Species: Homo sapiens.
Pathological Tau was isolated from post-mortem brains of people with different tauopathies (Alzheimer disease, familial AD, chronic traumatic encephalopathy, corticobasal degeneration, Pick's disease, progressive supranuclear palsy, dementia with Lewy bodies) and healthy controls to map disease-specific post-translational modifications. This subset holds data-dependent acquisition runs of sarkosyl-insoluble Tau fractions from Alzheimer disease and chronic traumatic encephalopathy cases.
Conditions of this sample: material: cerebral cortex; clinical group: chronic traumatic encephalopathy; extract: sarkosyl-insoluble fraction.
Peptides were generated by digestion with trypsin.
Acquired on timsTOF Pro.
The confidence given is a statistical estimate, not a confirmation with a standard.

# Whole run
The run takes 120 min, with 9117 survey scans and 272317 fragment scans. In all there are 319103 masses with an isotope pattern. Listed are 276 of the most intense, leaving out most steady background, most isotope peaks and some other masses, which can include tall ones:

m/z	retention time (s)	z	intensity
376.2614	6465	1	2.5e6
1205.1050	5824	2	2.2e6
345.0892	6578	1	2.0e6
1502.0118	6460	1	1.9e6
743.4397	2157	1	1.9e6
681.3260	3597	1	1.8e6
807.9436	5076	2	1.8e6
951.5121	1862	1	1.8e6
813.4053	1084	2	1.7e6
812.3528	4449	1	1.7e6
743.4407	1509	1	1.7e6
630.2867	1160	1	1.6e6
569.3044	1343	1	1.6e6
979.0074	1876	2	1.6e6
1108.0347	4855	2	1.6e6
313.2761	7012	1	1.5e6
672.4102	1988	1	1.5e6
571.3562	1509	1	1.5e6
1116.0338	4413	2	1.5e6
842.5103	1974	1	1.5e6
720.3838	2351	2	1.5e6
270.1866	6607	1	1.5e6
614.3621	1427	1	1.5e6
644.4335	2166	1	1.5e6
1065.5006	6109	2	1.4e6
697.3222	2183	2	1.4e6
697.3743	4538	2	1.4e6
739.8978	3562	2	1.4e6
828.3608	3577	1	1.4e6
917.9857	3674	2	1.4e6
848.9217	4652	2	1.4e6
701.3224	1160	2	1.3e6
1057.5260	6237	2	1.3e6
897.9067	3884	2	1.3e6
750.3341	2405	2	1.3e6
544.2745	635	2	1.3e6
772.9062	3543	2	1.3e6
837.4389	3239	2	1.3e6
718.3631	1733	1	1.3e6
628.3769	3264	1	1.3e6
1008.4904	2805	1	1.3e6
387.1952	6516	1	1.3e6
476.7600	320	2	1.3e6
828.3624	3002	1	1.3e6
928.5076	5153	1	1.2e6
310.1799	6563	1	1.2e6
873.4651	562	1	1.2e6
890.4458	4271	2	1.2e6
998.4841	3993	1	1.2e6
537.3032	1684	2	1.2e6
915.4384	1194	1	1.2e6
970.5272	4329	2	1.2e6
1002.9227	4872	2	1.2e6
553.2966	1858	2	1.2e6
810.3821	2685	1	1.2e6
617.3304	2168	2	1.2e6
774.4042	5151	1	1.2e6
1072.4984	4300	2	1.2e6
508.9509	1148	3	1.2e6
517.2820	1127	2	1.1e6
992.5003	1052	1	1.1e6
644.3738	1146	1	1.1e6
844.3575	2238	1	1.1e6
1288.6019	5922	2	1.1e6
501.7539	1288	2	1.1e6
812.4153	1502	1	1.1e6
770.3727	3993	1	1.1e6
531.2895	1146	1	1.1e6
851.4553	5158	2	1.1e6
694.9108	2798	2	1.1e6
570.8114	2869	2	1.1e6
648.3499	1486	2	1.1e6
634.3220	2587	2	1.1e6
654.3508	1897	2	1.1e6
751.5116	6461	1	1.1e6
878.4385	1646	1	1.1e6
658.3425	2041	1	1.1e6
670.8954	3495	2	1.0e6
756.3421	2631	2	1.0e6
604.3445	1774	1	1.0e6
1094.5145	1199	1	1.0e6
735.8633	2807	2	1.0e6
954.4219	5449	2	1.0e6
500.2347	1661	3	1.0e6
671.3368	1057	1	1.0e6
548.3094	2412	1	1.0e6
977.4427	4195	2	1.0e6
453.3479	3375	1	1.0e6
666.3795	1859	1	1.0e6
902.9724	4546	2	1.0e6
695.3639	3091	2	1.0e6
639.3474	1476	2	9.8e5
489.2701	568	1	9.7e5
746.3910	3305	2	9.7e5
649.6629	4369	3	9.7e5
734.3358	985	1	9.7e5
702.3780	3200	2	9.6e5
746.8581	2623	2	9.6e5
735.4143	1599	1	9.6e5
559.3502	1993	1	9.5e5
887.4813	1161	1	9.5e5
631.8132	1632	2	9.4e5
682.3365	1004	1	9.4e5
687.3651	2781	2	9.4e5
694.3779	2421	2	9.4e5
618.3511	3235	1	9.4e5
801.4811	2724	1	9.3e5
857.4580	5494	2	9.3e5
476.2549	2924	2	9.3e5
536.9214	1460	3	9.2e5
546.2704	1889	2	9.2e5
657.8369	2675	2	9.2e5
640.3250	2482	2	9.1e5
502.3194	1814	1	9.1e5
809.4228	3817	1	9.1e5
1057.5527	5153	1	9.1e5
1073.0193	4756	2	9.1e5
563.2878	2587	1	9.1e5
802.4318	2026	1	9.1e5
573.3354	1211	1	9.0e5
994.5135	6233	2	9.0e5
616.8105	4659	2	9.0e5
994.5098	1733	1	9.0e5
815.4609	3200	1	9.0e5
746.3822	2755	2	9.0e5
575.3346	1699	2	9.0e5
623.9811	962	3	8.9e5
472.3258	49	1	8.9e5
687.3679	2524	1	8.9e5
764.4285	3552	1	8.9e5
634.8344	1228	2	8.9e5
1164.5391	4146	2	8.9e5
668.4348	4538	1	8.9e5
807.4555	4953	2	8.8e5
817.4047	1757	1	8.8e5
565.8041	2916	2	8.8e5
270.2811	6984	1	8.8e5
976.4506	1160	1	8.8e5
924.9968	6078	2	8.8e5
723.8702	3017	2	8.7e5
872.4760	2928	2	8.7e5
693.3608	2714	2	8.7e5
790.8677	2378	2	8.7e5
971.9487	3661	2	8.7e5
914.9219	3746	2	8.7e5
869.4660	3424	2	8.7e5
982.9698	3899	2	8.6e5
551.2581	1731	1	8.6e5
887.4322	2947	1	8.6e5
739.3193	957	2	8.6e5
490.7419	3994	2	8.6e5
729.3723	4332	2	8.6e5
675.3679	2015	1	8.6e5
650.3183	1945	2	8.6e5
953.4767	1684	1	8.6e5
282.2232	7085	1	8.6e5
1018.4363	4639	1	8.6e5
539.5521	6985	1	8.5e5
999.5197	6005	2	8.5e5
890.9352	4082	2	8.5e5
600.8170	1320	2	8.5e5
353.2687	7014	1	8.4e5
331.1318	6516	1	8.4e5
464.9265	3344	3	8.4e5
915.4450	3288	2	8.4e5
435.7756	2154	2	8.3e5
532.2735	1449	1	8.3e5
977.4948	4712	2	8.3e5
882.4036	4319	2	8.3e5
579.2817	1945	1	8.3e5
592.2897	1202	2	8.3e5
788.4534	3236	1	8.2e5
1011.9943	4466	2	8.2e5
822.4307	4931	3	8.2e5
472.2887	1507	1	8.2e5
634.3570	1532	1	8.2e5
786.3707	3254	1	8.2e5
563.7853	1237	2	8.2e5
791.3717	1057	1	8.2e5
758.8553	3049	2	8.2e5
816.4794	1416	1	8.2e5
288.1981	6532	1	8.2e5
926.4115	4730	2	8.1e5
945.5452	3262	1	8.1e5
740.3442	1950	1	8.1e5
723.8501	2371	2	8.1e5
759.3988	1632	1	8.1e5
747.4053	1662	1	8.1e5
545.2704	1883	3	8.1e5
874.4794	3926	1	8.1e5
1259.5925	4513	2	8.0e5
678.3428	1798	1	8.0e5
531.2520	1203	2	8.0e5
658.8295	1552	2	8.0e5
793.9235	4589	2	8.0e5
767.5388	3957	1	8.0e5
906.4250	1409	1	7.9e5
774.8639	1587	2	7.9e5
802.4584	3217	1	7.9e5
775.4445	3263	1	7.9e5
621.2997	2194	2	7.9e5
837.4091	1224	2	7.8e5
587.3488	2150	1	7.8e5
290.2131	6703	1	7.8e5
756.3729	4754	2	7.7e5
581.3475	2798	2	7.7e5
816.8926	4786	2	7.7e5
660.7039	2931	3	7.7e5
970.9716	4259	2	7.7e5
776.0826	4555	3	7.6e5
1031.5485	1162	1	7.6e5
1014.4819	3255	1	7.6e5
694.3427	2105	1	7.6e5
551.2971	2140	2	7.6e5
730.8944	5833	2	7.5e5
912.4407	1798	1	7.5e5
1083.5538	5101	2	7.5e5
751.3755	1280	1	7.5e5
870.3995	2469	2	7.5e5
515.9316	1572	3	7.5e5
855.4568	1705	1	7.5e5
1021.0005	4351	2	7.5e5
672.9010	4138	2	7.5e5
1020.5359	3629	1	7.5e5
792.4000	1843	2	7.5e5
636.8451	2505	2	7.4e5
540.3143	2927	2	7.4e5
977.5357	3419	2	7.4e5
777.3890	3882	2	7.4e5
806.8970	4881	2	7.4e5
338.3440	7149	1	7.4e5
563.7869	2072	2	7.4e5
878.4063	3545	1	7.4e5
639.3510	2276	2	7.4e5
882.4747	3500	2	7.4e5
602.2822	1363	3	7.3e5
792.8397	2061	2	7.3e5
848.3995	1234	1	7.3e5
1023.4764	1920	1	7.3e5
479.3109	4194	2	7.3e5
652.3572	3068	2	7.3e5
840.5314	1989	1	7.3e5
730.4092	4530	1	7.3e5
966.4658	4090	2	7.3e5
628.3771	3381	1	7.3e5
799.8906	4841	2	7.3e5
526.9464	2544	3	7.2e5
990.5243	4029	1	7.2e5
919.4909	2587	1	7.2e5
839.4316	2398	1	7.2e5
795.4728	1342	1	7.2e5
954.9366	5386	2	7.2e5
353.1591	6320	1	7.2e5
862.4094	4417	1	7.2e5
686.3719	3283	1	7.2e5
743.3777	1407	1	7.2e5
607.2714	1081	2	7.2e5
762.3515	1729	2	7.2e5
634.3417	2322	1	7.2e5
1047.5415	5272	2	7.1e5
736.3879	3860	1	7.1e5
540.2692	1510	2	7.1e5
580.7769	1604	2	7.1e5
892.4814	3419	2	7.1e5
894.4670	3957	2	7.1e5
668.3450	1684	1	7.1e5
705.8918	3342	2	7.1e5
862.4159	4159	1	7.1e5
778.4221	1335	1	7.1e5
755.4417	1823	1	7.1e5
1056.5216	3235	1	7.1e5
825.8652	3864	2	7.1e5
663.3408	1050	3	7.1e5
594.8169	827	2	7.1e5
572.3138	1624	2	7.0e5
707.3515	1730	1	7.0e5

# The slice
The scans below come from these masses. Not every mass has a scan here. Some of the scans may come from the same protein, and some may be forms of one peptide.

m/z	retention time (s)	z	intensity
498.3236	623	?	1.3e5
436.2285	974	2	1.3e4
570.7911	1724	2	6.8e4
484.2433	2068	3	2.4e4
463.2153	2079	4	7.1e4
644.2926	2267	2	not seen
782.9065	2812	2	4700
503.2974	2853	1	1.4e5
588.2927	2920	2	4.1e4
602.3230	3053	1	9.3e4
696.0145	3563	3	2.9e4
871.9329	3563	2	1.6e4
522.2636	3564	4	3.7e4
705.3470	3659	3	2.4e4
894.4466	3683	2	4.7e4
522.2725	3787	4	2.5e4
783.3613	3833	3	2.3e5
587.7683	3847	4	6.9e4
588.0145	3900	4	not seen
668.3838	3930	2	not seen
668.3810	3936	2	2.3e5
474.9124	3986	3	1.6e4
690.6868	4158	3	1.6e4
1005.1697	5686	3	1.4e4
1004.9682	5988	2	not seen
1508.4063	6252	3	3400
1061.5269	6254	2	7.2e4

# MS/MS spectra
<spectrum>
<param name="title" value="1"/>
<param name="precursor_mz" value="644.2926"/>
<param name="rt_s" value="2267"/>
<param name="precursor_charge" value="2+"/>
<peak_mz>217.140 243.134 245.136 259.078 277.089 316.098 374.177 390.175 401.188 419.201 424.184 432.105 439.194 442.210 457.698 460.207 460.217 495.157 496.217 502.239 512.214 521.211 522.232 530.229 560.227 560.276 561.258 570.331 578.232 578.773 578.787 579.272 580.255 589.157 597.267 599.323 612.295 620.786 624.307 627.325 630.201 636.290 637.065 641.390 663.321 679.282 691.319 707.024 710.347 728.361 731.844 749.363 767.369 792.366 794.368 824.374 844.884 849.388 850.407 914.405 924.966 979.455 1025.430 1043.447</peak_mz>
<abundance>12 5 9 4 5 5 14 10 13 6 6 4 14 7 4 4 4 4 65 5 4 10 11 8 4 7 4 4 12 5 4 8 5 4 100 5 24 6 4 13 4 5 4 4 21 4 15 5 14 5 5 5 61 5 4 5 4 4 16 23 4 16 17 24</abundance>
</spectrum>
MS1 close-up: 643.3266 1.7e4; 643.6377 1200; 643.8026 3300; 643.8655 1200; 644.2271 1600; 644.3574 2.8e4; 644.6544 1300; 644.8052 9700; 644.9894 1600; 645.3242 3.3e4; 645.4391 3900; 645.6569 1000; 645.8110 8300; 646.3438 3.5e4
Proposed sequence: MLEM(+15.99)GITGPEGH
Confidence: 0.99
Lower-ranked matches: -
From: Dihydropyrimidinase-related protein 3 (DPYSL3, Q14195)
Peak labels: 217.140 is a(2), 243.134 is int(LE), 245.136 is b(2), 259.078 is int(EM(+15.99)-H2O), 277.089 is int(EM(+15.99)), 374.177 is b(3), 439.194 is y(4), 496.217 is y(5), 521.211 is b(4), 522.232 is y(10)++, 560.227 is b(5)-H2O, 578.232 is b(5), 578.773 is y(11)++, 597.267 is y(6), 612.295 is precursor-CH4SO++, 663.321 is a(6), 691.319 is b(6), 710.347 is y(7), 749.363 is y(8)-H2O, 767.369 is y(8), 792.366 is b(7), 849.388 is b(8), 850.407 is y(9)-CH4SO, 914.405 is y(9), 979.455 is y(10)-CH4SO, 1025.430 is y(10)-H2O, 1043.447 is y(10)

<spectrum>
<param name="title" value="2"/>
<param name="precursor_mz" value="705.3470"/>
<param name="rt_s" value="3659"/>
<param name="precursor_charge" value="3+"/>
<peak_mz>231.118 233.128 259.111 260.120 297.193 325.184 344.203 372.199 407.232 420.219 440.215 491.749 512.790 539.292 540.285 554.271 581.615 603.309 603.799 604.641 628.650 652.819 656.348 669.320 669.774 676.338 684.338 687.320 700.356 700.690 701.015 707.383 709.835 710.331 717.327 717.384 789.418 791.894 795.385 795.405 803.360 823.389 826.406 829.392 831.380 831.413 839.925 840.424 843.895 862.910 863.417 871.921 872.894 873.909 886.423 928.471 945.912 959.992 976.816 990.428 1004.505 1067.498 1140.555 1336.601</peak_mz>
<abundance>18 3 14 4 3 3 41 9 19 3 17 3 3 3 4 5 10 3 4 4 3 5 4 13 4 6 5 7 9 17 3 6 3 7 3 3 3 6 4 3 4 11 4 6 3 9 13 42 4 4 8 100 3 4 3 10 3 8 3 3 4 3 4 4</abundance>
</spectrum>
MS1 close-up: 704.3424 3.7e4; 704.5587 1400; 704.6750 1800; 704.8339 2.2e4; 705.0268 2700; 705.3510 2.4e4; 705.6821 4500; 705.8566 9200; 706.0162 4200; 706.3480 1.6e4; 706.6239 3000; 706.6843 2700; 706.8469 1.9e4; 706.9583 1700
Proposed sequence: (+27.99)-MVIPGGIDVHTHFQM(+15.99)PYK
Confidence: 0.40
Lower-ranked matches: none of these (confidence 0.60)
From: Dihydropyrimidinase-related protein 3 (DPYSL3, Q14195), if the peptide is right
Peak labels: 231.118 is a(2), 259.111 is b(2), 344.203 is a(3), 372.199 is b(3), 407.232 is y(3), 440.215 is int(PGGID), 554.271 is y(4), 581.615 is y(15)+++, 709.835 is y(11)++, 823.389 is y(14)++, 829.392 is y(6), 839.925 is y(15)-CH4SO++, 862.910 is y(15)-H2O++, 863.417 is y(15)-NH3++, 871.921 is y(15)++, 928.471 is y(16)++, 1067.498 is y(8)

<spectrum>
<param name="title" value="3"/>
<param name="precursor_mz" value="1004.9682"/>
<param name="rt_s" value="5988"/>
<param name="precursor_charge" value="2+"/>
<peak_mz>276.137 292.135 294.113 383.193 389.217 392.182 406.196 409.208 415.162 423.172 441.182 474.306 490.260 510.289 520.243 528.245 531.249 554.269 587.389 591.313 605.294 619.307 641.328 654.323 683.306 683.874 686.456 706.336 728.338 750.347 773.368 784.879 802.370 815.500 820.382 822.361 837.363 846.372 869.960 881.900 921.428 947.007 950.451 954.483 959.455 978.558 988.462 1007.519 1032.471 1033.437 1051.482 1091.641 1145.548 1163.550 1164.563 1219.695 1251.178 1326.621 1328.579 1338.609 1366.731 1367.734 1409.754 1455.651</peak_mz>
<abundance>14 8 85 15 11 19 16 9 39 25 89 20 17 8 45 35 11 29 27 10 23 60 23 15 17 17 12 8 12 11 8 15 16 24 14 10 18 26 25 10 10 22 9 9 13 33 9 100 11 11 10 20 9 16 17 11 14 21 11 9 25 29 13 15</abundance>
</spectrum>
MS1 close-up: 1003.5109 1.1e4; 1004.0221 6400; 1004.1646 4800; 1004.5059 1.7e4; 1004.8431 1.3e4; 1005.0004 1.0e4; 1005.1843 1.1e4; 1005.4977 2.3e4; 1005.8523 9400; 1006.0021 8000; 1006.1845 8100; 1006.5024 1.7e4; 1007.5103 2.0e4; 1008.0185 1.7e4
Proposed sequence: DLYQVSNTELYEIFTC(+71.04)
Confidence: 0.99
Lower-ranked matches: -
From: Dihydropyrimidinase-related protein 3 (DPYSL3, Q14195)
Peak labels: 294.113 is y(2), 392.182 is b(3), 406.196 is int(ELY), 423.172 is y(3)-H2O, 441.182 is y(3), 520.243 is b(4), 554.269 is y(4), 591.313 is a(5), 619.307 is b(5), 683.306 is y(5), 706.336 is b(6), 802.370 is b(7)-H2O, 820.382 is b(7), 846.372 is y(6), 921.428 is b(8), 959.455 is y(7), 1032.471 is b(9)-H2O, 1033.437 is b(9)-NH3, 1145.548 is b(10)-H2O, 1163.550 is b(10), 1164.563 is b(10) isotope, 1326.621 is b(11), 1455.651 is b(12)

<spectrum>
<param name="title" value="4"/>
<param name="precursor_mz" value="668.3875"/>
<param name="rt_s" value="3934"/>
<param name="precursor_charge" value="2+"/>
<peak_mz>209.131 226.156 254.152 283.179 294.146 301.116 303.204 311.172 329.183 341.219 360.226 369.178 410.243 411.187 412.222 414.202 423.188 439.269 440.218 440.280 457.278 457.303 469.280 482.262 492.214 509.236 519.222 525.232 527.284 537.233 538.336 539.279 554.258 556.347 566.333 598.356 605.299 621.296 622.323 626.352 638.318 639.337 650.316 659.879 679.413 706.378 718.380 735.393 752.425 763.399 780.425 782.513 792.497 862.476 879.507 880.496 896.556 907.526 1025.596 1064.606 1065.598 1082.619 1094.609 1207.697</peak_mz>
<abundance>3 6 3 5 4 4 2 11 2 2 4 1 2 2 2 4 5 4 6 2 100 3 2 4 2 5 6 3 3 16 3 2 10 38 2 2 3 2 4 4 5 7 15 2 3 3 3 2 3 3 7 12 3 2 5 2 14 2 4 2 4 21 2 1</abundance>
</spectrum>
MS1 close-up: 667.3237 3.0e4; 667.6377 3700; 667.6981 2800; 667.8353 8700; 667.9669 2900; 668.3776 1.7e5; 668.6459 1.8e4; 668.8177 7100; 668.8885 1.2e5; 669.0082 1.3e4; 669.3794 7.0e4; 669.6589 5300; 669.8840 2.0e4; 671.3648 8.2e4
Proposed sequence: unknown

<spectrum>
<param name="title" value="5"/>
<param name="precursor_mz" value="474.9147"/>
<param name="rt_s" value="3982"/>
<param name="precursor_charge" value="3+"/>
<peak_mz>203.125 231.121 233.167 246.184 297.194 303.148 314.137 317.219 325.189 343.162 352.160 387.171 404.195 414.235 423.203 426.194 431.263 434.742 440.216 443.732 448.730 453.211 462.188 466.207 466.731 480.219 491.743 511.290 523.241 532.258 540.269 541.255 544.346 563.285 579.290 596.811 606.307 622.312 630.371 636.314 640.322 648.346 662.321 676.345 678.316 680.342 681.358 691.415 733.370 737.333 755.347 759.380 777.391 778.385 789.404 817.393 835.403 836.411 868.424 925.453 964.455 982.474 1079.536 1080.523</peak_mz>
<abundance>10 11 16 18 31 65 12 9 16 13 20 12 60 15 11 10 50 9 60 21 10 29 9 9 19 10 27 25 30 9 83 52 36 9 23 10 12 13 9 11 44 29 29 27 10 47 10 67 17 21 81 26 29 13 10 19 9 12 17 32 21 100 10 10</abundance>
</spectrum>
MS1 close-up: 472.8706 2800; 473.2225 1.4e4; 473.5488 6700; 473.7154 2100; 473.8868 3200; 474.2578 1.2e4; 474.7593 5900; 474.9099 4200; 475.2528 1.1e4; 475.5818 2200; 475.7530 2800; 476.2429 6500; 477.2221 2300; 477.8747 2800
Proposed sequence: MVIPGGIDVHTHF
Confidence: 0.99
Lower-ranked matches: -
From: Dihydropyrimidinase-related protein 3 (DPYSL3, Q14195)
Peak labels: 203.125 is a(2), 231.121 is b(2), 303.148 is y(2), 325.189 is int(IPGG), 343.162 is int(GGID), 352.160 is int(DVH), 404.195 is y(3), 440.216 is int(PGGID), 453.211 is int(DVHT), 491.743 is y(9)++, 523.241 is y(4)-H2O, 540.269 is y(10)++, 541.255 is y(4), 596.811 is y(11)++, 622.312 is y(5)-H2O, 640.322 is y(5), 737.333 is y(6)-H2O, 755.347 is y(6), 868.424 is y(7), 925.453 is y(8), 964.455 is y(9)-H2O, 982.474 is y(9), 1079.536 is y(10)

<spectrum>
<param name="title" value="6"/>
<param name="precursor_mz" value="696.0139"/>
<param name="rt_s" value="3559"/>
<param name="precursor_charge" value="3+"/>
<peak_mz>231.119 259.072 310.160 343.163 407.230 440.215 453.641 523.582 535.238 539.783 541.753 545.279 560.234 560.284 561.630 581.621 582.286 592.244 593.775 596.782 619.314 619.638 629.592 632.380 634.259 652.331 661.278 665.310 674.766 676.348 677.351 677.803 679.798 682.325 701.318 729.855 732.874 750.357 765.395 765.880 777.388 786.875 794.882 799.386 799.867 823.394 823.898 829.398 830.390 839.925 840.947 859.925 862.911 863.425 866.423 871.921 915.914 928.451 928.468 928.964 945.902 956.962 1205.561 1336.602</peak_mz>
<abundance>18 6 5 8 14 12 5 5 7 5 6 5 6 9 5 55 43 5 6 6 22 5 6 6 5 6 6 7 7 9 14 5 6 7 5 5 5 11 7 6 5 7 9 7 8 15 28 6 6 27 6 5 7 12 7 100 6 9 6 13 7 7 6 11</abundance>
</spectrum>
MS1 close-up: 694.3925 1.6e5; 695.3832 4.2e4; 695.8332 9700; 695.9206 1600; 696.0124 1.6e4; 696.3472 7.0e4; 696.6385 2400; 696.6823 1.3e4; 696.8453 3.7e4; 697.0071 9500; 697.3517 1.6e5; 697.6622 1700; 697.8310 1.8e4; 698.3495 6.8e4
Compared with scan 5, this peptide measures about 663.30 Da heavier. Recurring here: scan 5's b(2). Shifted by that mass, divided by the ion's charge: that scan's y(9)++ to 823.394 (y(14)++ here), y(10)++ to 871.921 (y(15)++ here), y(11)++ to 928.468 (y(16)++ here).
Proposed sequence: MVIPGGIDVHTHFQM(+15.99)PYK
Confidence: 0.90
Lower-ranked matches: -
From: Dihydropyrimidinase-related protein 3 (DPYSL3, Q14195)
Peak labels: 231.119 is b(2), 343.163 is int(GGID), 407.230 is y(3), 440.215 is int(PGGID), 581.621 is y(15)+++, 593.775 is y(9)-H2O++, 619.314 is y(16)+++, 652.331 is y(17)+++, 682.325 is y(5), 701.318 is y(11)-NH3++, 765.395 is b(8)-H2O, 794.882 is y(13)++, 823.394 is y(14)++, 823.898 is y(14)++ isotope, 829.398 is y(6), 839.925 is y(15)-CH4SO++, 862.911 is y(15)-H2O++, 871.921 is y(15)++, 928.468 is y(16)++

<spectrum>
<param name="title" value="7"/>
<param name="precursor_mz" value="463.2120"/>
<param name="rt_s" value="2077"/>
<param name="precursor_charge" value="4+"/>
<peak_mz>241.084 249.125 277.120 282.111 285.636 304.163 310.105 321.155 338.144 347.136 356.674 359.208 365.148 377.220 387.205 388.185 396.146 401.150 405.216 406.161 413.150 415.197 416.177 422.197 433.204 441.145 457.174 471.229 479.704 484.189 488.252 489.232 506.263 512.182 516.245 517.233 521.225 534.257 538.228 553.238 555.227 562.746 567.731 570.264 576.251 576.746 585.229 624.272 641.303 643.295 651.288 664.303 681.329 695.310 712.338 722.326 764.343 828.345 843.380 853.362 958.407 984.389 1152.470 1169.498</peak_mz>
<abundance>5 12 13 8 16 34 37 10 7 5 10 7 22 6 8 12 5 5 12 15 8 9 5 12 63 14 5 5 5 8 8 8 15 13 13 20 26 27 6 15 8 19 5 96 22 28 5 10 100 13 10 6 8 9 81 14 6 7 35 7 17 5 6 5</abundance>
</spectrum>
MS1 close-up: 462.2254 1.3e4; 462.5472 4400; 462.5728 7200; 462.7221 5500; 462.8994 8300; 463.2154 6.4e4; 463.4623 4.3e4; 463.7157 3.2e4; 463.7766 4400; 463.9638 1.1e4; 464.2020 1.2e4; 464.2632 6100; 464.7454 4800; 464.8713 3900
Proposed sequence: none found

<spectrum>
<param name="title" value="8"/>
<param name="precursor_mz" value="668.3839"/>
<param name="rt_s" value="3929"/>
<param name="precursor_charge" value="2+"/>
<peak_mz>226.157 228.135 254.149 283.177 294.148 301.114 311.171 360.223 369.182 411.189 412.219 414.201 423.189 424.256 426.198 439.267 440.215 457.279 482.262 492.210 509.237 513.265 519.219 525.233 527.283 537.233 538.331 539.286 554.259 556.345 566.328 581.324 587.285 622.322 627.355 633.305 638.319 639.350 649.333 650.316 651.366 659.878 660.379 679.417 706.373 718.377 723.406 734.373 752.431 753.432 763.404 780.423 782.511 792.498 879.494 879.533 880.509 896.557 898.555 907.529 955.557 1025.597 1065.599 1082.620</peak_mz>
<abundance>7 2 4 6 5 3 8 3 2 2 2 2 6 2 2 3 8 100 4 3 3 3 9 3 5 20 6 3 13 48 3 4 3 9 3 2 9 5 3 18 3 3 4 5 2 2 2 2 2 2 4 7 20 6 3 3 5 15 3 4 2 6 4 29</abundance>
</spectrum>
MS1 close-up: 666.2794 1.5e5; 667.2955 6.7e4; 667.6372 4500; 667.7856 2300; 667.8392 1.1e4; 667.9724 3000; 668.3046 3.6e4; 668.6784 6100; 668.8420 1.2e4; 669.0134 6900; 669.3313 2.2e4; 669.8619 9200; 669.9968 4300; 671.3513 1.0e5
Proposed sequence: (+26.02)-QIGDNLIVPGGVK
Confidence: 0.40
Lower-ranked matches: none of these (confidence 0.60)
From: Dihydropyrimidinase-related protein 3 (DPYSL3, Q14195), if the peptide is right
Peak labels: 228.135 is int(NL), 254.149 is int(VPG), 311.171 is int(VPGG), 360.223 is y(4), 412.219 is a(4), 423.189 is b(4)-NH3, 440.215 is b(4), 457.279 is y(5), 537.233 is b(5)-NH3, 554.259 is b(5), 556.345 is y(6), 649.333 is b(6)-H2O, 650.316 is b(6)-NH3, 659.878 is precursor-NH3++, 660.379 is precursor-NH3++ isotope, 752.431 is a(7), 763.404 is b(7)-NH3, 780.423 is b(7), 782.511 is y(8), 879.494 is b(8), 879.533 is y(9)-NH3, 896.557 is y(9)

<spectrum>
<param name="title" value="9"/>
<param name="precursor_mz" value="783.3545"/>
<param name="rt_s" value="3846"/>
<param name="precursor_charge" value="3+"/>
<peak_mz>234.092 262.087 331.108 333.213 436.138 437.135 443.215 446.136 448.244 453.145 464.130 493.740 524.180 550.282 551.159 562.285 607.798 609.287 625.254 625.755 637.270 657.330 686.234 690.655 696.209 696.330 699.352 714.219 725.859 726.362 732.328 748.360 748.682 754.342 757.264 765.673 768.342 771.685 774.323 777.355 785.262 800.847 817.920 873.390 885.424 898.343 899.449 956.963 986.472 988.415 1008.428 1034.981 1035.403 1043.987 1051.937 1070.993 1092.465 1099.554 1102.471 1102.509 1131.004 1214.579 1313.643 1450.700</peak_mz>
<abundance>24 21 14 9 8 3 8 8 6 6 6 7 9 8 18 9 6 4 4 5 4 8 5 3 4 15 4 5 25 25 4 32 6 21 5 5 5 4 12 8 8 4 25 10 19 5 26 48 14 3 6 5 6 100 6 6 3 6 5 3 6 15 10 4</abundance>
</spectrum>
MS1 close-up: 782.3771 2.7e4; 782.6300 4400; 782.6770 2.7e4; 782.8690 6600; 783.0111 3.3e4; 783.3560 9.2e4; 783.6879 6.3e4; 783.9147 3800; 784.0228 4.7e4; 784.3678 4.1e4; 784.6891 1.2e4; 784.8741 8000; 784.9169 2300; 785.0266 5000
Proposed sequence: SC(+71.04)C(+71.04)DYALHVDITHWNDSVK
Confidence: 0.99
Lower-ranked matches: -
From: Dihydropyrimidinase-related protein 3 (DPYSL3, Q14195)
Peak labels: 234.092 is a(2), 262.087 is b(2), 333.213 is y(3), 436.138 is b(3), 443.215 is y(7)++, 448.244 is y(4), 453.145 is int(C(+71.04)DY), 464.130 is int(C(+71.04)C(+71.04)D), 493.740 is y(8)++, 524.180 is int(C(+71.04)DYA), 550.282 is y(9)++, 551.159 is b(4), 562.285 is y(5), 607.798 is y(10)++, 625.254 is b(10)++, 625.755 is b(10)++ isotope, 657.330 is y(11)++, 696.209 is b(5)-H2O, 696.330 is y(17)+++, 714.219 is b(5), 725.859 is y(12)++, 726.362 is y(12)++ isotope, 732.328 is b(12)++, 748.360 is y(6), 754.342 is y(18)+++, 757.264 is a(6), 777.355 is precursor-H2O+++, 785.262 is b(6), 800.847 is b(13)++, 817.920 is y(14)++, 885.424 is y(7), 898.343 is b(7), 899.449 is y(15)++, 956.963 is y(16)++, 986.472 is y(8), 1008.428 is b(16)++, 1034.981 is y(17)-H2O++, 1035.403 is b(8), 1043.987 is y(17)++, 1051.937 is b(17)++, 1092.465 is b(18)-H2O++, 1099.554 is y(9), 1131.004 is y(18)++, 1214.579 is y(10), 1313.643 is y(11), 1450.700 is y(12)

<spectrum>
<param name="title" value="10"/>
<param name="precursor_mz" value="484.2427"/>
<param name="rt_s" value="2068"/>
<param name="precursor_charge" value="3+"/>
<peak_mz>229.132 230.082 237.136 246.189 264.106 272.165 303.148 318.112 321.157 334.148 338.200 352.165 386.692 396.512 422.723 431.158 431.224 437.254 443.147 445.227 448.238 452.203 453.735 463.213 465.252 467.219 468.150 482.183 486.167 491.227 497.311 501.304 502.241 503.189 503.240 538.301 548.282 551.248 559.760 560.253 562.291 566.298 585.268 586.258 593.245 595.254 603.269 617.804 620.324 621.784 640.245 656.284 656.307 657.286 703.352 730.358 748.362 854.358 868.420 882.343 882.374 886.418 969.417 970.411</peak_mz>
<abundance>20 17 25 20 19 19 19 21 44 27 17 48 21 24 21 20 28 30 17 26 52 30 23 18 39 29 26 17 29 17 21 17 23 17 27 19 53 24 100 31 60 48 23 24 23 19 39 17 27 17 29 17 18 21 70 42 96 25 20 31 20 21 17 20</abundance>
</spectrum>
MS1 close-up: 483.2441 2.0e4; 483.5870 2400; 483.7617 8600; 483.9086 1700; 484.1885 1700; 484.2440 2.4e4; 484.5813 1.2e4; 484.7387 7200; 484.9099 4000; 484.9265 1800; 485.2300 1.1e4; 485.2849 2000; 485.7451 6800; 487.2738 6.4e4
Against scan 9, this peptide measures about 897.34 Da lighter. Recurring here: that scan's y(4), y(5) and y(6). Moved by the same mass, divided by the ion's charge: scan 9's b(16)++ to 559.760 (b(9)++ here), b(17)++ to 603.269 (b(10)++ here).
Proposed sequence: HVDITHWNDSVK
Confidence: 0.99
Lower-ranked matches: -
From: Dihydropyrimidinase-related protein 3 (DPYSL3, Q14195)
Peak labels: 237.136 is b(2), 334.148 is b(3)-H2O, 352.165 is b(3), 431.224 is y(4)-NH3, 437.254 is a(4), 445.227 is b(7)++, 448.238 is y(4), 465.252 is b(4), 502.241 is b(8)++, 503.189 is int(WNDS), 538.301 is a(5), 548.282 is b(5)-H2O, 551.248 is b(9)-NH3++, 559.760 is b(9)++, 562.291 is y(5), 566.298 is b(5), 603.269 is b(10)++, 703.352 is b(6), 730.358 is y(6)-H2O, 748.362 is y(6)

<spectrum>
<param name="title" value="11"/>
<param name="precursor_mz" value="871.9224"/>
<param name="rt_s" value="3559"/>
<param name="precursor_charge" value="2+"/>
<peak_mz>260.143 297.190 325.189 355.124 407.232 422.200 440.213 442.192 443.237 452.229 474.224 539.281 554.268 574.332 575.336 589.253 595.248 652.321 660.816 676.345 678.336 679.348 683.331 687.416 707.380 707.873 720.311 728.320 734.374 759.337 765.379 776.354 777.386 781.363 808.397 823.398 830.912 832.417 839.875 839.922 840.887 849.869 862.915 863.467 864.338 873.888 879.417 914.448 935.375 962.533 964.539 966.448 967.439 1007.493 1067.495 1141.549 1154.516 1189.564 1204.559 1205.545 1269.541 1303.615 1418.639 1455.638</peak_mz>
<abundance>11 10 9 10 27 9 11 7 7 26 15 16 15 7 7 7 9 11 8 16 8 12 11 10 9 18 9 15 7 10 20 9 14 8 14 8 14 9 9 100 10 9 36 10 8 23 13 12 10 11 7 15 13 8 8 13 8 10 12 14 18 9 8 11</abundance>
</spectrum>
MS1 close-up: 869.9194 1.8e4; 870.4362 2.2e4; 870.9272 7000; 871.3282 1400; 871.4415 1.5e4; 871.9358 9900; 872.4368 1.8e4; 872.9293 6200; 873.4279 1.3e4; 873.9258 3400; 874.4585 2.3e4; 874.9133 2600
Proposed sequence: PGGIDVHTHFQM(+15.99)PYK
Confidence: 0.95
Lower-ranked matches: -
From: Dihydropyrimidinase-related protein 3 (DPYSL3, Q14195)
Peak labels: 297.190 is a(4), 325.189 is b(4), 407.232 is y(3), 422.200 is b(5)-H2O, 440.213 is b(5), 539.281 is b(6), 554.268 is y(4), 652.321 is y(10)++, 676.345 is b(7), 777.386 is b(8), 823.398 is y(14)++, 839.922 is precursor-CH4SO++, 862.915 is precursor-H2O++, 914.448 is b(9), 966.448 is y(7), 1067.495 is y(8), 1189.564 is b(11), 1204.559 is y(9), 1303.615 is y(10), 1418.639 is y(11)

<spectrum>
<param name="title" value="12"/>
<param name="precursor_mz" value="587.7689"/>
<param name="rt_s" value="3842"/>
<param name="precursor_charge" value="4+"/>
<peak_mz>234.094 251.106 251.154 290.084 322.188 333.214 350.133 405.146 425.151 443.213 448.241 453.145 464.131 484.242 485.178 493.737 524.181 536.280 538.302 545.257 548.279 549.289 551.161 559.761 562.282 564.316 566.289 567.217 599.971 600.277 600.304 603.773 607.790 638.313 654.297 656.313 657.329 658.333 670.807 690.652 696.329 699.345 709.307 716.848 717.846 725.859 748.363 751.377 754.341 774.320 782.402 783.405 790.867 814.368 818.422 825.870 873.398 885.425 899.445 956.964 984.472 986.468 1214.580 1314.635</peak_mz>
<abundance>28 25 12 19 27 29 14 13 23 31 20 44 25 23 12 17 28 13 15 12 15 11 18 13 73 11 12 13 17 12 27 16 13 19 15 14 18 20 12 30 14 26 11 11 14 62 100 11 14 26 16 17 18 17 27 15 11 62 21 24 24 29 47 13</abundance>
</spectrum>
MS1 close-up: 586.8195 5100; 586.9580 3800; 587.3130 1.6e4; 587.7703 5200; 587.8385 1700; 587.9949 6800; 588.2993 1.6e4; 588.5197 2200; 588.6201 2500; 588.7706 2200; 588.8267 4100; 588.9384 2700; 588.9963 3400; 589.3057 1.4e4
Same neutral mass as scan 9, at another charge and at about the same time. The peaks in common include that scan's y(10), y(10)++, y(11)++, y(12)++, y(15)++, y(16)++, y(17)+++ and y(18)+++.
Proposed sequence: SC(+71.04)C(+71.04)DYALHVDITHWNDSVK
Confidence: 0.99
Lower-ranked matches: -
From: Dihydropyrimidinase-related protein 3 (DPYSL3, Q14195)
Peak labels: 234.094 is a(2), 322.188 is int(ALH), 333.214 is y(3), 350.133 is int(DYA), 443.213 is y(7)++, 448.241 is y(4), 453.145 is int(C(+71.04)DY), 464.131 is int(C(+71.04)C(+71.04)D), 484.242 is y(12)+++, 493.737 is y(8)++, 524.181 is int(C(+71.04)DYA), 545.257 is y(5)-NH3, 551.161 is b(4), 562.282 is y(5), 599.971 is y(15)+++, 600.304 is y(15)+++ isotope, 607.790 is y(10)++, 638.313 is y(16)+++, 657.329 is y(11)++, 696.329 is y(17)+++, 716.848 is y(12)-H2O++, 725.859 is y(12)++, 748.363 is y(6), 754.341 is y(18)+++, 782.402 is y(13)++, 885.425 is y(7), 899.445 is y(15)++, 956.964 is y(16)++, 986.468 is y(8), 1214.580 is y(10)

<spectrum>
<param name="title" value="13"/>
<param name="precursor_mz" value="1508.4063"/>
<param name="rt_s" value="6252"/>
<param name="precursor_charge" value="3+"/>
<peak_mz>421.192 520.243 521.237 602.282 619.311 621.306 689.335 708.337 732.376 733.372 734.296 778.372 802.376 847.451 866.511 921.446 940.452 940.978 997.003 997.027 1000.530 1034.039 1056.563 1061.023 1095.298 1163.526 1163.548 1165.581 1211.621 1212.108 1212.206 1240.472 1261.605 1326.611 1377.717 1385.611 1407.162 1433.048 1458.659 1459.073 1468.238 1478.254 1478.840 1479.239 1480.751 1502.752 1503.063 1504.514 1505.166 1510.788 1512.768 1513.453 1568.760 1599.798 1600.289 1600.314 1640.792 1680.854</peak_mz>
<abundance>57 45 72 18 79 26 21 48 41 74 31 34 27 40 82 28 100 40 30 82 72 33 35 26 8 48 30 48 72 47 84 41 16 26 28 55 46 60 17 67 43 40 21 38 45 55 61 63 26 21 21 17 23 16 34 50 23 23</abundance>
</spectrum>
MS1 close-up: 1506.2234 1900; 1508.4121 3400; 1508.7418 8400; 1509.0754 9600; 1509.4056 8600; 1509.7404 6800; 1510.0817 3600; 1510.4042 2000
Against scan 3, this peptide measures about 2514.28 Da heavier. Recurring here: scan 3's b(4), b(5), b(8), b(10) and b(11).
Proposed sequence: DLYQVSNTELYEIFTC(+71.04)LGELGAIAQVHAENGDIIAQEQTR
Confidence: 0.90
Lower-ranked matches: -
From: Dihydropyrimidinase-related protein 3 (DPYSL3, Q14195)
Peak labels: 520.243 is b(4), 602.282 is b(5)-NH3, 619.311 is b(5), 732.376 is y(6), 802.376 is b(7)-H2O, 921.446 is b(8), 940.452 is y(17)++, 997.003 is y(18)++, 1061.023 is y(20)++, 1163.548 is b(10), 1326.611 is b(11), 1478.254 is y(27)++, 1502.752 is precursor-NH3+++, 1568.760 is b(13), 1680.854 is y(15)

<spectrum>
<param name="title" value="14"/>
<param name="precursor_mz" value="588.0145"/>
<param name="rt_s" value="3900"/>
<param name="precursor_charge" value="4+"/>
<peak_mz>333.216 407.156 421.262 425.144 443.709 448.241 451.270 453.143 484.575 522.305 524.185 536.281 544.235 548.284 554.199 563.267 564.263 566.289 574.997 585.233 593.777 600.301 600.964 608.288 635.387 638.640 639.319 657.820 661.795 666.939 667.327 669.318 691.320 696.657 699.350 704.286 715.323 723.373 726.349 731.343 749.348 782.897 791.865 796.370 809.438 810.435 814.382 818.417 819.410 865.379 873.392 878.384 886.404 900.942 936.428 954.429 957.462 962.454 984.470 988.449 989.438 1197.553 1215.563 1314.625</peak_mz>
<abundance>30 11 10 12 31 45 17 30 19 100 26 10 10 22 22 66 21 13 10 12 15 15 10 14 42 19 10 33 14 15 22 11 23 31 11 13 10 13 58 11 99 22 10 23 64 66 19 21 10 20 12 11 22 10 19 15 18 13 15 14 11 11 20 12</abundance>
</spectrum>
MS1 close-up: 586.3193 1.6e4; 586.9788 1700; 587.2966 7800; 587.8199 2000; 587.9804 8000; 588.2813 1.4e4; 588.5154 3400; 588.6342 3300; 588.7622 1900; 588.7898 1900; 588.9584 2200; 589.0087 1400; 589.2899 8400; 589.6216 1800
Compared with scan 12, this peptide measures about 0.98 Da heavier. Shared peaks include that scan's y(3) and y(4). Moved by the same mass, divided by the ion's charge: scan 12's y(5) to 563.267, y(6) to 749.348, y(7) to 886.404, y(7)++ to 443.709, y(10) to 1215.563.
Proposed sequence: SC(+71.04)C(+71.04)DYALHVDITHWN(+0.98)DSVK
Confidence: 0.99
Lower-ranked matches: -
From: Dihydropyrimidinase-related protein 3 (DPYSL3, Q14195)
Peak labels: 333.216 is y(3), 443.709 is y(7)++, 448.241 is y(4), 453.143 is int(C(+71.04)DY), 484.575 is y(12)+++, 524.185 is int(C(+71.04)DYA), 554.199 is int(HWN(+0.98)D), 563.267 is y(5), 600.301 is y(15)+++, 608.288 is y(10)++, 638.640 is y(16)+++, 657.820 is y(11)++, 696.657 is y(17)+++, 726.349 is y(12)++, 731.343 is y(6)-H2O, 749.348 is y(6), 782.897 is y(13)++, 818.417 is y(14)++, 886.404 is y(7), 957.462 is y(16)++, 1197.553 is y(10)-H2O, 1215.563 is y(10), 1314.625 is y(11)

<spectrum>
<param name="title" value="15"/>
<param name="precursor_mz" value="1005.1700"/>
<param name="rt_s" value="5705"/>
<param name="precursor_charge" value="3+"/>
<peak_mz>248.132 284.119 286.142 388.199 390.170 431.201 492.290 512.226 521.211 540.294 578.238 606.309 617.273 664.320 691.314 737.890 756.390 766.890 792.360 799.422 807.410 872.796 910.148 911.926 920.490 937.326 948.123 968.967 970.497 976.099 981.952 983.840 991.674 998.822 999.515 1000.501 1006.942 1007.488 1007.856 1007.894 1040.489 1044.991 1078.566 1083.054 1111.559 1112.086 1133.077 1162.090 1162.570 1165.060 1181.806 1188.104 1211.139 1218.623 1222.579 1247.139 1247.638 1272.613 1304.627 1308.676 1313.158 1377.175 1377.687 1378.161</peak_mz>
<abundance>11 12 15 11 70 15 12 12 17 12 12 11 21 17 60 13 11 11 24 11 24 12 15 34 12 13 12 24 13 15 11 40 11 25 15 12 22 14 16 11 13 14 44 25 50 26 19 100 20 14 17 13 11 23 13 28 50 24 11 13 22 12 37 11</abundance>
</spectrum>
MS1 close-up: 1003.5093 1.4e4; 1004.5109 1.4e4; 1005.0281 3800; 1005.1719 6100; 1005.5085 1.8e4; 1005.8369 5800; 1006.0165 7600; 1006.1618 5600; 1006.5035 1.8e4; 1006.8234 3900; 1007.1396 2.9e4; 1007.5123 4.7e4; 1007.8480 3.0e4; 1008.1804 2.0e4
Compared with scan 1, the neutral mass is about 1725.92 Da heavier. Recurring here: scan 1's b(4), b(5), b(6) and b(7).
Proposed sequence: M(+15.99)LEMGITGPEGHVLSRPEELEAEAVFR
Confidence: 0.90
Lower-ranked matches: -
From: Dihydropyrimidinase-related protein 3 (DPYSL3, Q14195)
Peak labels: 390.170 is b(3), 492.290 is y(4), 521.211 is b(4), 578.238 is b(5), 691.314 is b(6), 766.890 is y(13)++, 792.360 is b(7), 1040.489 is b(19)++, 1083.054 is y(19)++, 1111.559 is y(20)++, 1162.090 is y(21)++, 1218.623 is y(22)++, 1247.139 is y(23)++, 1247.638 is y(23)++ isotope, 1272.613 is y(11)-NH3, 1304.627 is b(13)-CH4SO, 1377.175 is y(25)++, 1377.687 is y(25)++ isotope
Probably co-isolated: VADALTNAVAHVDDM(+15.99)PNALSALSDLHAHK (3+), giving 286.142 is b(3), 756.390 is b(8), 807.410 is y(7), 920.490 is y(8), 1078.566 is y(10)

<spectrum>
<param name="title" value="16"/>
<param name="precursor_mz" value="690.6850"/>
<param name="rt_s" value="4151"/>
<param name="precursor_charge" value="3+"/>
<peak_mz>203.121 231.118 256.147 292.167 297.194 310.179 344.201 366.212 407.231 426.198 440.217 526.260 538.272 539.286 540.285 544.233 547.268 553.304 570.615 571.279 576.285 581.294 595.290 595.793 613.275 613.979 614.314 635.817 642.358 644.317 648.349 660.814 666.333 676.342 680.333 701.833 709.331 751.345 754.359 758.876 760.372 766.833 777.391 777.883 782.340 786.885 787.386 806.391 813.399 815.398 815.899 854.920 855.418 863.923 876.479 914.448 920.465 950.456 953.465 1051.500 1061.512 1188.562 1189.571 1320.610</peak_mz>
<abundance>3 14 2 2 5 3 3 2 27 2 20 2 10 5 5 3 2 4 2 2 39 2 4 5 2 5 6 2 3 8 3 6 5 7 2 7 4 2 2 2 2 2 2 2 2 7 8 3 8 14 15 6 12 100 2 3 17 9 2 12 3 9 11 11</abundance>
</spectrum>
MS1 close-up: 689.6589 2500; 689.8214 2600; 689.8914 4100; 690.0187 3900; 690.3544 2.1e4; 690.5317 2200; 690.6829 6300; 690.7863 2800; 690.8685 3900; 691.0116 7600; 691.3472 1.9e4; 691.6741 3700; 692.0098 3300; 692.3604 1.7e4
Relative to scan 6, the neutral mass is about 15.99 Da lighter. Shared peaks include scan 6's b(2) and y(3). Shifted by that mass, divided by the ion's charge: that scan's y(5) to 666.333, y(6) to 813.399, y(13)++ to 786.885, y(14)++ to 815.398, y(15)++ to 863.923.
Proposed sequence: MVIPGGIDVHTHFQMPYK
Confidence: 0.99
Lower-ranked matches: -
From: Dihydropyrimidinase-related protein 3 (DPYSL3, Q14195)
Peak labels: 203.121 is a(2), 231.118 is b(2), 292.167 is y(2)-H2O, 310.179 is y(2), 344.201 is b(3), 407.231 is y(3), 440.217 is int(PGGID), 526.260 is y(8)++, 538.272 is y(4), 539.286 is int(PGGIDV), 544.233 is int(HFQM), 576.285 is y(15)+++, 613.979 is y(16)+++, 614.314 is y(16)+++ isotope, 644.317 is y(10)++, 666.333 is y(5), 701.833 is y(11)++, 777.883 is y(13)-H2O++, 786.885 is y(13)++, 787.386 is y(13)++ isotope, 806.391 is y(14)-H2O++, 813.399 is y(6), 815.398 is y(14)++, 815.899 is y(14)++ isotope, 854.920 is y(15)-H2O++, 855.418 is y(15)-NH3++, 863.923 is y(15)++, 920.465 is y(16)++, 950.456 is y(7), 953.465 is b(17)-H2O++, 1051.500 is y(8), 1188.562 is y(9), 1189.571 is y(9) isotope

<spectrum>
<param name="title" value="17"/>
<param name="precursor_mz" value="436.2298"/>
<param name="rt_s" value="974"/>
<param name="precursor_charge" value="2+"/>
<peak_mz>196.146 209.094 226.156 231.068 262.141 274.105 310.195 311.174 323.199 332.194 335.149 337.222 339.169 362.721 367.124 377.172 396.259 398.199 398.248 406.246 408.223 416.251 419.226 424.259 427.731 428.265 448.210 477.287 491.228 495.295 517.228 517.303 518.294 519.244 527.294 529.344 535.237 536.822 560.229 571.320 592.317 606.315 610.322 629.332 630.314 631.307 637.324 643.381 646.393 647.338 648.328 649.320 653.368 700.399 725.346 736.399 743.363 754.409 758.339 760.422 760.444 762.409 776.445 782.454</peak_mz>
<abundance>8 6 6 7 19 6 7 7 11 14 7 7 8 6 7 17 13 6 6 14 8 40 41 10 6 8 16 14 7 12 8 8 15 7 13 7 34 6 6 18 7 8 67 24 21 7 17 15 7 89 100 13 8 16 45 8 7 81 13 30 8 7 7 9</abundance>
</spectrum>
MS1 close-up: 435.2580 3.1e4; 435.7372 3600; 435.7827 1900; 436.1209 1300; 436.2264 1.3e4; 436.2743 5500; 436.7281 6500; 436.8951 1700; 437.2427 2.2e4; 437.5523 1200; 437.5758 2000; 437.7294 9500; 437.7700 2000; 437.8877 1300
Proposed sequence: no peptide assigned

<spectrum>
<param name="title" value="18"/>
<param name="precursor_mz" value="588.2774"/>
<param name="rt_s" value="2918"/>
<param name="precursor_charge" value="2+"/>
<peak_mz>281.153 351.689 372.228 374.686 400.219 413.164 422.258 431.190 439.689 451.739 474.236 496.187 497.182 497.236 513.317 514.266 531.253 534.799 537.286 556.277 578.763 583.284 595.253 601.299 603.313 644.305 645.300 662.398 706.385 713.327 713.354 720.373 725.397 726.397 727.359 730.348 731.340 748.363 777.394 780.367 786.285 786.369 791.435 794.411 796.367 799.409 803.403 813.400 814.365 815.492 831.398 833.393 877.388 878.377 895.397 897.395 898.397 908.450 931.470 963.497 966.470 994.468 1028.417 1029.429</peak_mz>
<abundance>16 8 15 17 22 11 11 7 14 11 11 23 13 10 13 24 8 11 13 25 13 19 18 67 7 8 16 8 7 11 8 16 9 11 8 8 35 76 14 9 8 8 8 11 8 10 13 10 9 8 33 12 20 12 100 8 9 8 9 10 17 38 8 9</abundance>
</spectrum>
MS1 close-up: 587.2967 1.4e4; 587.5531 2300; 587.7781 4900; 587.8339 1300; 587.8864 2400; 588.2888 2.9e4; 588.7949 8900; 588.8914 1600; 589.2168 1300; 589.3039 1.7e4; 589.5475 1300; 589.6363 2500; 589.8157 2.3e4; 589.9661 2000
Proposed sequence: DKGVNSFM(+15.99)VY
Confidence: 0.99
Lower-ranked matches: -
From: Dihydropyrimidinase-related protein 3 (DPYSL3, Q14195)
Peak labels: 281.153 is y(2), 372.228 is a(4), 374.686 is b(7)++, 400.219 is b(4), 439.689 is b(8)-NH3++, 496.187 is int(NSFM(+15.99)), 497.236 is b(5)-NH3, 514.266 is b(5), 556.277 is precursor-CH4SO++, 583.284 is b(6)-H2O, 601.299 is b(6), 720.373 is a(7), 730.348 is b(7)-H2O, 731.340 is b(7)-NH3, 748.363 is b(7), 831.398 is b(8)-CH4SO, 877.388 is b(8)-H2O, 878.377 is b(8)-NH3, 895.397 is b(8), 966.470 is a(9), 994.468 is b(9)

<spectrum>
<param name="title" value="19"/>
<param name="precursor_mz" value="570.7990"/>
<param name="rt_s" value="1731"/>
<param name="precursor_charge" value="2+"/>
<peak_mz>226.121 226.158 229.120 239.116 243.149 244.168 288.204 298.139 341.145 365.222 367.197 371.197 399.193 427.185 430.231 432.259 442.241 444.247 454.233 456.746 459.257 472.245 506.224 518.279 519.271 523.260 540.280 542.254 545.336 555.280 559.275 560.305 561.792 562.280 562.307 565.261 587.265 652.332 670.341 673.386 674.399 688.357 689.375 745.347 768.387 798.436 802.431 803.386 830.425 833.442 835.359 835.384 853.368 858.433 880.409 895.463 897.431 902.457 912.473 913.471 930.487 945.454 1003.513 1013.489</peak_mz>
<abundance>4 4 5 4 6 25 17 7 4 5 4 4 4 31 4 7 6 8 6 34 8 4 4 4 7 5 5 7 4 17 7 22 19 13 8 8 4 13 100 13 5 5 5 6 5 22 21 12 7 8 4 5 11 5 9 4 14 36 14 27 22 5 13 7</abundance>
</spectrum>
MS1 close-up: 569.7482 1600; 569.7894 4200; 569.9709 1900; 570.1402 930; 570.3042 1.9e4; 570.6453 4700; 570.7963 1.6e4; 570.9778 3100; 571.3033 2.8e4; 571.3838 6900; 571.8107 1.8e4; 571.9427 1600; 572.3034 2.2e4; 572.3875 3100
Proposed sequence: DLNKPEAEPK
Confidence: 0.99
Lower-ranked matches: -
From: Serine-threonine kinase receptor-associated protein (STRAP, Q9Y3F4)
Peak labels: 226.158 is y(2)-H2O, 229.120 is b(2), 244.168 is y(2), 298.139 is int(PEA), 427.185 is int(PEAE), 444.247 is y(4), 454.233 is b(4)-NH3, 456.746 is y(8)++, 555.280 is y(5)-H2O, 561.792 is precursor-H2O++, 562.280 is precursor-NH3++, 652.332 is y(6)-H2O, 670.341 is y(6), 768.387 is b(7), 798.436 is y(7), 880.409 is b(8)-NH3, 895.463 is y(8)-NH3, 897.431 is b(8), 912.473 is y(8)

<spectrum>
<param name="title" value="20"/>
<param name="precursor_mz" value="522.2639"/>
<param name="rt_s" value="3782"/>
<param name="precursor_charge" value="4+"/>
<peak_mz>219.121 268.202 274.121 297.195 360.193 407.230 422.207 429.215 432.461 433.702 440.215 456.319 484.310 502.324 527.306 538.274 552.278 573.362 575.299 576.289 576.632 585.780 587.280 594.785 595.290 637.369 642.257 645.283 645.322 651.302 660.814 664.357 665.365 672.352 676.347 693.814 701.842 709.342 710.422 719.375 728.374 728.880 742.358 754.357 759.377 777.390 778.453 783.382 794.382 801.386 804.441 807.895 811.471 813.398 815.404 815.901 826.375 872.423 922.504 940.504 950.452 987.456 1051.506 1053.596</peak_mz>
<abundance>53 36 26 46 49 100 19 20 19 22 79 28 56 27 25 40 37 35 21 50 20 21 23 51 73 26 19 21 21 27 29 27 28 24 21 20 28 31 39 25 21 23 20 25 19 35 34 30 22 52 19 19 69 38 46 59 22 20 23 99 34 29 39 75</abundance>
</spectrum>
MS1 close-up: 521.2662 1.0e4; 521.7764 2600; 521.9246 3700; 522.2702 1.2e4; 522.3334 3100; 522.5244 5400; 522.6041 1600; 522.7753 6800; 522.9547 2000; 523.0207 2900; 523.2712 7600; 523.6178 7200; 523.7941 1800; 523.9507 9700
Against scan 16, the neutral mass is about 15.99 Da heavier. Shared peaks include that scan's y(3), y(4), y(6), y(7), y(8), y(11)++, y(14)++ and y(15)+++. Shifted by that mass: that scan's b(3) to 360.193.
Proposed sequence: M(+15.99)VIPGGIDVHTHFQMPYK
Confidence: 0.99
Lower-ranked matches: -
From: Dihydropyrimidinase-related protein 3 (DPYSL3, Q14195)
Peak labels: 360.193 is b(3), 407.230 is y(3), 440.215 is int(PGGID), 538.274 is y(4), 576.289 is y(15)+++, 585.780 is y(9)-H2O++, 594.785 is y(9)++, 595.290 is y(9)++ isotope, 701.842 is y(11)++, 813.398 is y(6), 815.404 is y(14)++, 815.901 is y(14)++ isotope, 950.452 is y(7), 1051.506 is y(8)

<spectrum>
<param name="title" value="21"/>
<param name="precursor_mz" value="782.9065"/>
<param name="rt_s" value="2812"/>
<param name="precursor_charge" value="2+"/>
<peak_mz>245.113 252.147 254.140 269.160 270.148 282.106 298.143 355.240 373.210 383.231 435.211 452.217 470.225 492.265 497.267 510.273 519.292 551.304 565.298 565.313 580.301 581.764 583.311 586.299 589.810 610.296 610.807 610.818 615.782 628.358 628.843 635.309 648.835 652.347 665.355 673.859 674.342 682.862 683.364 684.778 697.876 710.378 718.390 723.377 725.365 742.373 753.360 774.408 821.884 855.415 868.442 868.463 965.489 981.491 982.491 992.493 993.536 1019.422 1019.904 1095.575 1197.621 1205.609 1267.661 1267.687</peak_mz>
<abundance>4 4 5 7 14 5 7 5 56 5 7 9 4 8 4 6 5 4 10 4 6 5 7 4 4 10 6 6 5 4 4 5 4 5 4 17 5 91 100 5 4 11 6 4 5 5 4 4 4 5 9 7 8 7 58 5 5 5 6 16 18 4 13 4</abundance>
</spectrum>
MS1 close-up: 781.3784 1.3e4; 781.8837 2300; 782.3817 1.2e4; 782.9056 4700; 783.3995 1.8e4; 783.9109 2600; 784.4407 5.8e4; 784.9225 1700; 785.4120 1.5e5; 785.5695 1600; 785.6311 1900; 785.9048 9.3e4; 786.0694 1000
Proposed sequence: EAPATINSASLHPEK
Confidence: 0.99
Lower-ranked matches: -
From: Serine-threonine kinase receptor-associated protein (STRAP, Q9Y3F4)
Peak labels: 270.148 is a(3), 298.143 is b(3), 373.210 is y(3), 383.231 is int(PATI), 452.217 is b(5)-H2O, 470.225 is b(5), 492.265 is y(4)-H2O, 510.273 is y(4), 565.298 is b(6)-H2O, 583.311 is b(6), 589.810 is y(11)-H2O++, 673.859 is y(13)-H2O++, 674.342 is y(13)-NH3++, 682.862 is y(13)++, 683.364 is y(13)++ isotope, 710.378 is y(6), 718.390 is y(14)++, 855.415 is b(9), 868.463 is y(8), 982.491 is y(9), 1095.575 is y(10), 1267.661 is y(12)

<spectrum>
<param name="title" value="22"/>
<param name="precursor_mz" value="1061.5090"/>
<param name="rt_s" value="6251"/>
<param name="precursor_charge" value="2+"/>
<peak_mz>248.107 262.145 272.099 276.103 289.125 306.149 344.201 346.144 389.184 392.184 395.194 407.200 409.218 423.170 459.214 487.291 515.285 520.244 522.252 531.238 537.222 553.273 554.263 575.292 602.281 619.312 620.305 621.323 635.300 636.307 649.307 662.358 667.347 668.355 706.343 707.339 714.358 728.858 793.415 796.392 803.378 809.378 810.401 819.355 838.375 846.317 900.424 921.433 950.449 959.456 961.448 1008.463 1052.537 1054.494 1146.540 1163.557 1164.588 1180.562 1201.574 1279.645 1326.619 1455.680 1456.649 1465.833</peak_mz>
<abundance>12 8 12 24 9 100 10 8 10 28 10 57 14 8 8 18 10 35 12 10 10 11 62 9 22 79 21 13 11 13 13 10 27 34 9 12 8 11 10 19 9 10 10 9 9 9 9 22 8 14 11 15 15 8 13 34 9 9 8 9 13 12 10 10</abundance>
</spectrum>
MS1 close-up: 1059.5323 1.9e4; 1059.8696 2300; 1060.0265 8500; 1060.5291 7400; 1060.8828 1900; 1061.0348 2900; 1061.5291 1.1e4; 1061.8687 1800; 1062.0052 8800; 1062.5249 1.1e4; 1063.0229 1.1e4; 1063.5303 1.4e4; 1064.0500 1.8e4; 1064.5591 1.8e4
Against scan 3, the neutral mass is about 113.08 Da heavier. The peaks in common include that scan's b(3), b(4), b(5), b(6), b(8), b(10), b(11) and b(12). Shifted by that mass: that scan's y(2) to 407.200 (y(3) here), y(3) to 554.263 (y(4) here), y(4) to 667.347 (y(5) here), y(5) to 796.392 (y(6) here), y(6) to 959.456 (y(7) here).
Proposed sequence: DLYQVSNTELYEIFTC(+71.04)L
Confidence: 0.99
Lower-ranked matches: -
From: Dihydropyrimidinase-related protein 3 (DPYSL3, Q14195)
Peak labels: 248.107 is int(TC(+71.04)-CO), 276.103 is int(TC(+71.04)), 306.149 is y(2), 389.184 is y(3)-H2O, 392.184 is b(3), 407.200 is y(3), 423.170 is int(FTC(+71.04)), 520.244 is b(4), 554.263 is y(4), 602.281 is b(5)-NH3, 619.312 is b(5), 667.347 is y(5), 706.343 is b(6), 796.392 is y(6), 921.433 is b(8), 959.456 is y(7), 1146.540 is b(10)-NH3, 1163.557 is b(10), 1201.574 is y(9), 1326.619 is b(11), 1455.680 is b(12)

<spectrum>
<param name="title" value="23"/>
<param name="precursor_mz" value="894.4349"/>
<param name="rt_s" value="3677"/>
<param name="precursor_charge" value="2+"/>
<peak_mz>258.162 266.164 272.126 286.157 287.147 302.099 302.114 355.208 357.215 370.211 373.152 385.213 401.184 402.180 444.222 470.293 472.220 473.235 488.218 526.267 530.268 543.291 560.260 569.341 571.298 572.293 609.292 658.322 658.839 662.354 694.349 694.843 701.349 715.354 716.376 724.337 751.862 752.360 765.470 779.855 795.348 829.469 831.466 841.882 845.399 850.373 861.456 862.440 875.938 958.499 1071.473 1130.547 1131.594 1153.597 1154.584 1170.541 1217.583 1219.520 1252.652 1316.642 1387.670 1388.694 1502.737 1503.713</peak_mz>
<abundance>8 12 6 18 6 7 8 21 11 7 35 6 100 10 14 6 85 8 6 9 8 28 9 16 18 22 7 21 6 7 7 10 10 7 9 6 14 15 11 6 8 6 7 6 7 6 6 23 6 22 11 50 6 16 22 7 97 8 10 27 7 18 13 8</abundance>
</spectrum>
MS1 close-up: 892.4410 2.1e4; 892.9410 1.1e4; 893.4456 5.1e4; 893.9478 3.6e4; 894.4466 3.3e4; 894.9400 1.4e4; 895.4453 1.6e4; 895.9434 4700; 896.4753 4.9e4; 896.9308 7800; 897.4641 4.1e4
Proposed sequence: VWDAVSGDELM(+15.99)TLAHK
Confidence: 0.99
Lower-ranked matches: -
From: Serine-threonine kinase receptor-associated protein (STRAP, Q9Y3F4)
Peak labels: 258.162 is a(2), 286.157 is b(2), 302.099 is int(GDE), 302.114 is int(WD), 355.208 is y(3), 373.152 is int(WDA), 401.184 is b(3), 444.222 is a(4), 472.220 is b(4), 543.291 is a(5), 569.341 is y(5), 571.298 is b(5), 609.292 is y(11)++, 658.322 is b(6), 658.839 is y(12)++, 662.354 is y(13)-CH4SO++, 694.349 is y(13)++, 715.354 is b(7), 716.376 is y(6), 751.862 is y(14)++, 752.360 is y(14)++ isotope, 829.469 is y(7), 862.440 is precursor-CH4SO++, 958.499 is y(8), 1130.547 is y(10), 1217.583 is y(11), 1219.520 is b(11), 1252.652 is y(12)-CH4SO, 1316.642 is y(12), 1387.670 is y(13), 1502.737 is y(14)

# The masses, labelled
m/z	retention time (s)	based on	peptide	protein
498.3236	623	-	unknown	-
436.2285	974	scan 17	unknown	-
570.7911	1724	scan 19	DLNKPEAEPK	STRAP
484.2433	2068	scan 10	HVDITHWNDSVK	DPYSL3
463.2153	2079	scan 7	unknown	-
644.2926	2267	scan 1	MLEM(+15.99)GITGPEGH	DPYSL3
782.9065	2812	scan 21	EAPATINSASLHPEK	STRAP
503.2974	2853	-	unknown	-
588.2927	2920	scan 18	DKGVNSFM(+15.99)VY	DPYSL3
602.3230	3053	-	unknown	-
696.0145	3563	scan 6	MVIPGGIDVHTHFQM(+15.99)PYK	DPYSL3
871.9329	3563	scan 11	PGGIDVHTHFQM(+15.99)PYK	DPYSL3
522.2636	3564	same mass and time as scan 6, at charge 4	MVIPGGIDVHTHFQM(+15.99)PYK	DPYSL3
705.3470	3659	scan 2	(+27.99)-MVIPGGIDVHTHFQM(+15.99)PYK (only a guess)	DPYSL3, if the peptide is right
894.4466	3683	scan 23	VWDAVSGDELM(+15.99)TLAHK	STRAP
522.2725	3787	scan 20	M(+15.99)VIPGGIDVHTHFQMPYK	DPYSL3
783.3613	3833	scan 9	SC(+71.04)C(+71.04)DYALHVDITHWNDSVK	DPYSL3
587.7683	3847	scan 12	SC(+71.04)C(+71.04)DYALHVDITHWNDSVK	DPYSL3
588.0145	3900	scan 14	SC(+71.04)C(+71.04)DYALHVDITHWN(+0.98)DSVK	DPYSL3
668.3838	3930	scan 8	(+26.02)-QIGDNLIVPGGVK (only a guess)	DPYSL3, if the peptide is right
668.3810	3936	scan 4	unknown	-
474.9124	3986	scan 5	MVIPGGIDVHTHF	DPYSL3
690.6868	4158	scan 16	MVIPGGIDVHTHFQMPYK	DPYSL3
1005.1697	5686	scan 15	M(+15.99)LEMGITGPEGHVLSRPEELEAEAVFR	DPYSL3
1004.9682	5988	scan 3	DLYQVSNTELYEIFTC(+71.04)	DPYSL3
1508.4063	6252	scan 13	DLYQVSNTELYEIFTC(+71.04)LGELGAIAQVHAENGDIIAQEQTR	DPYSL3
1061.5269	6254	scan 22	DLYQVSNTELYEIFTC(+71.04)L	DPYSL3

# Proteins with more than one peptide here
- Scans 1, 3, 5, 6, 9, 10, 11, 12, 13, 14, 15, 16, 18, 20 and 22: 11 peptides of Dihydropyrimidinase-related protein 3 (DPYSL3, Q14195). These scans cover residues 64-81, 131-149, 158-167 and 172-238 of its 570 residues. Scans 2 and 8 may belong here too.
- Scans 19, 21 and 23: 3 peptides of Serine-threonine kinase receptor-associated protein (STRAP, Q9Y3F4). These scans cover residues 85-100, 128-137 and 221-235 of its 350 residues.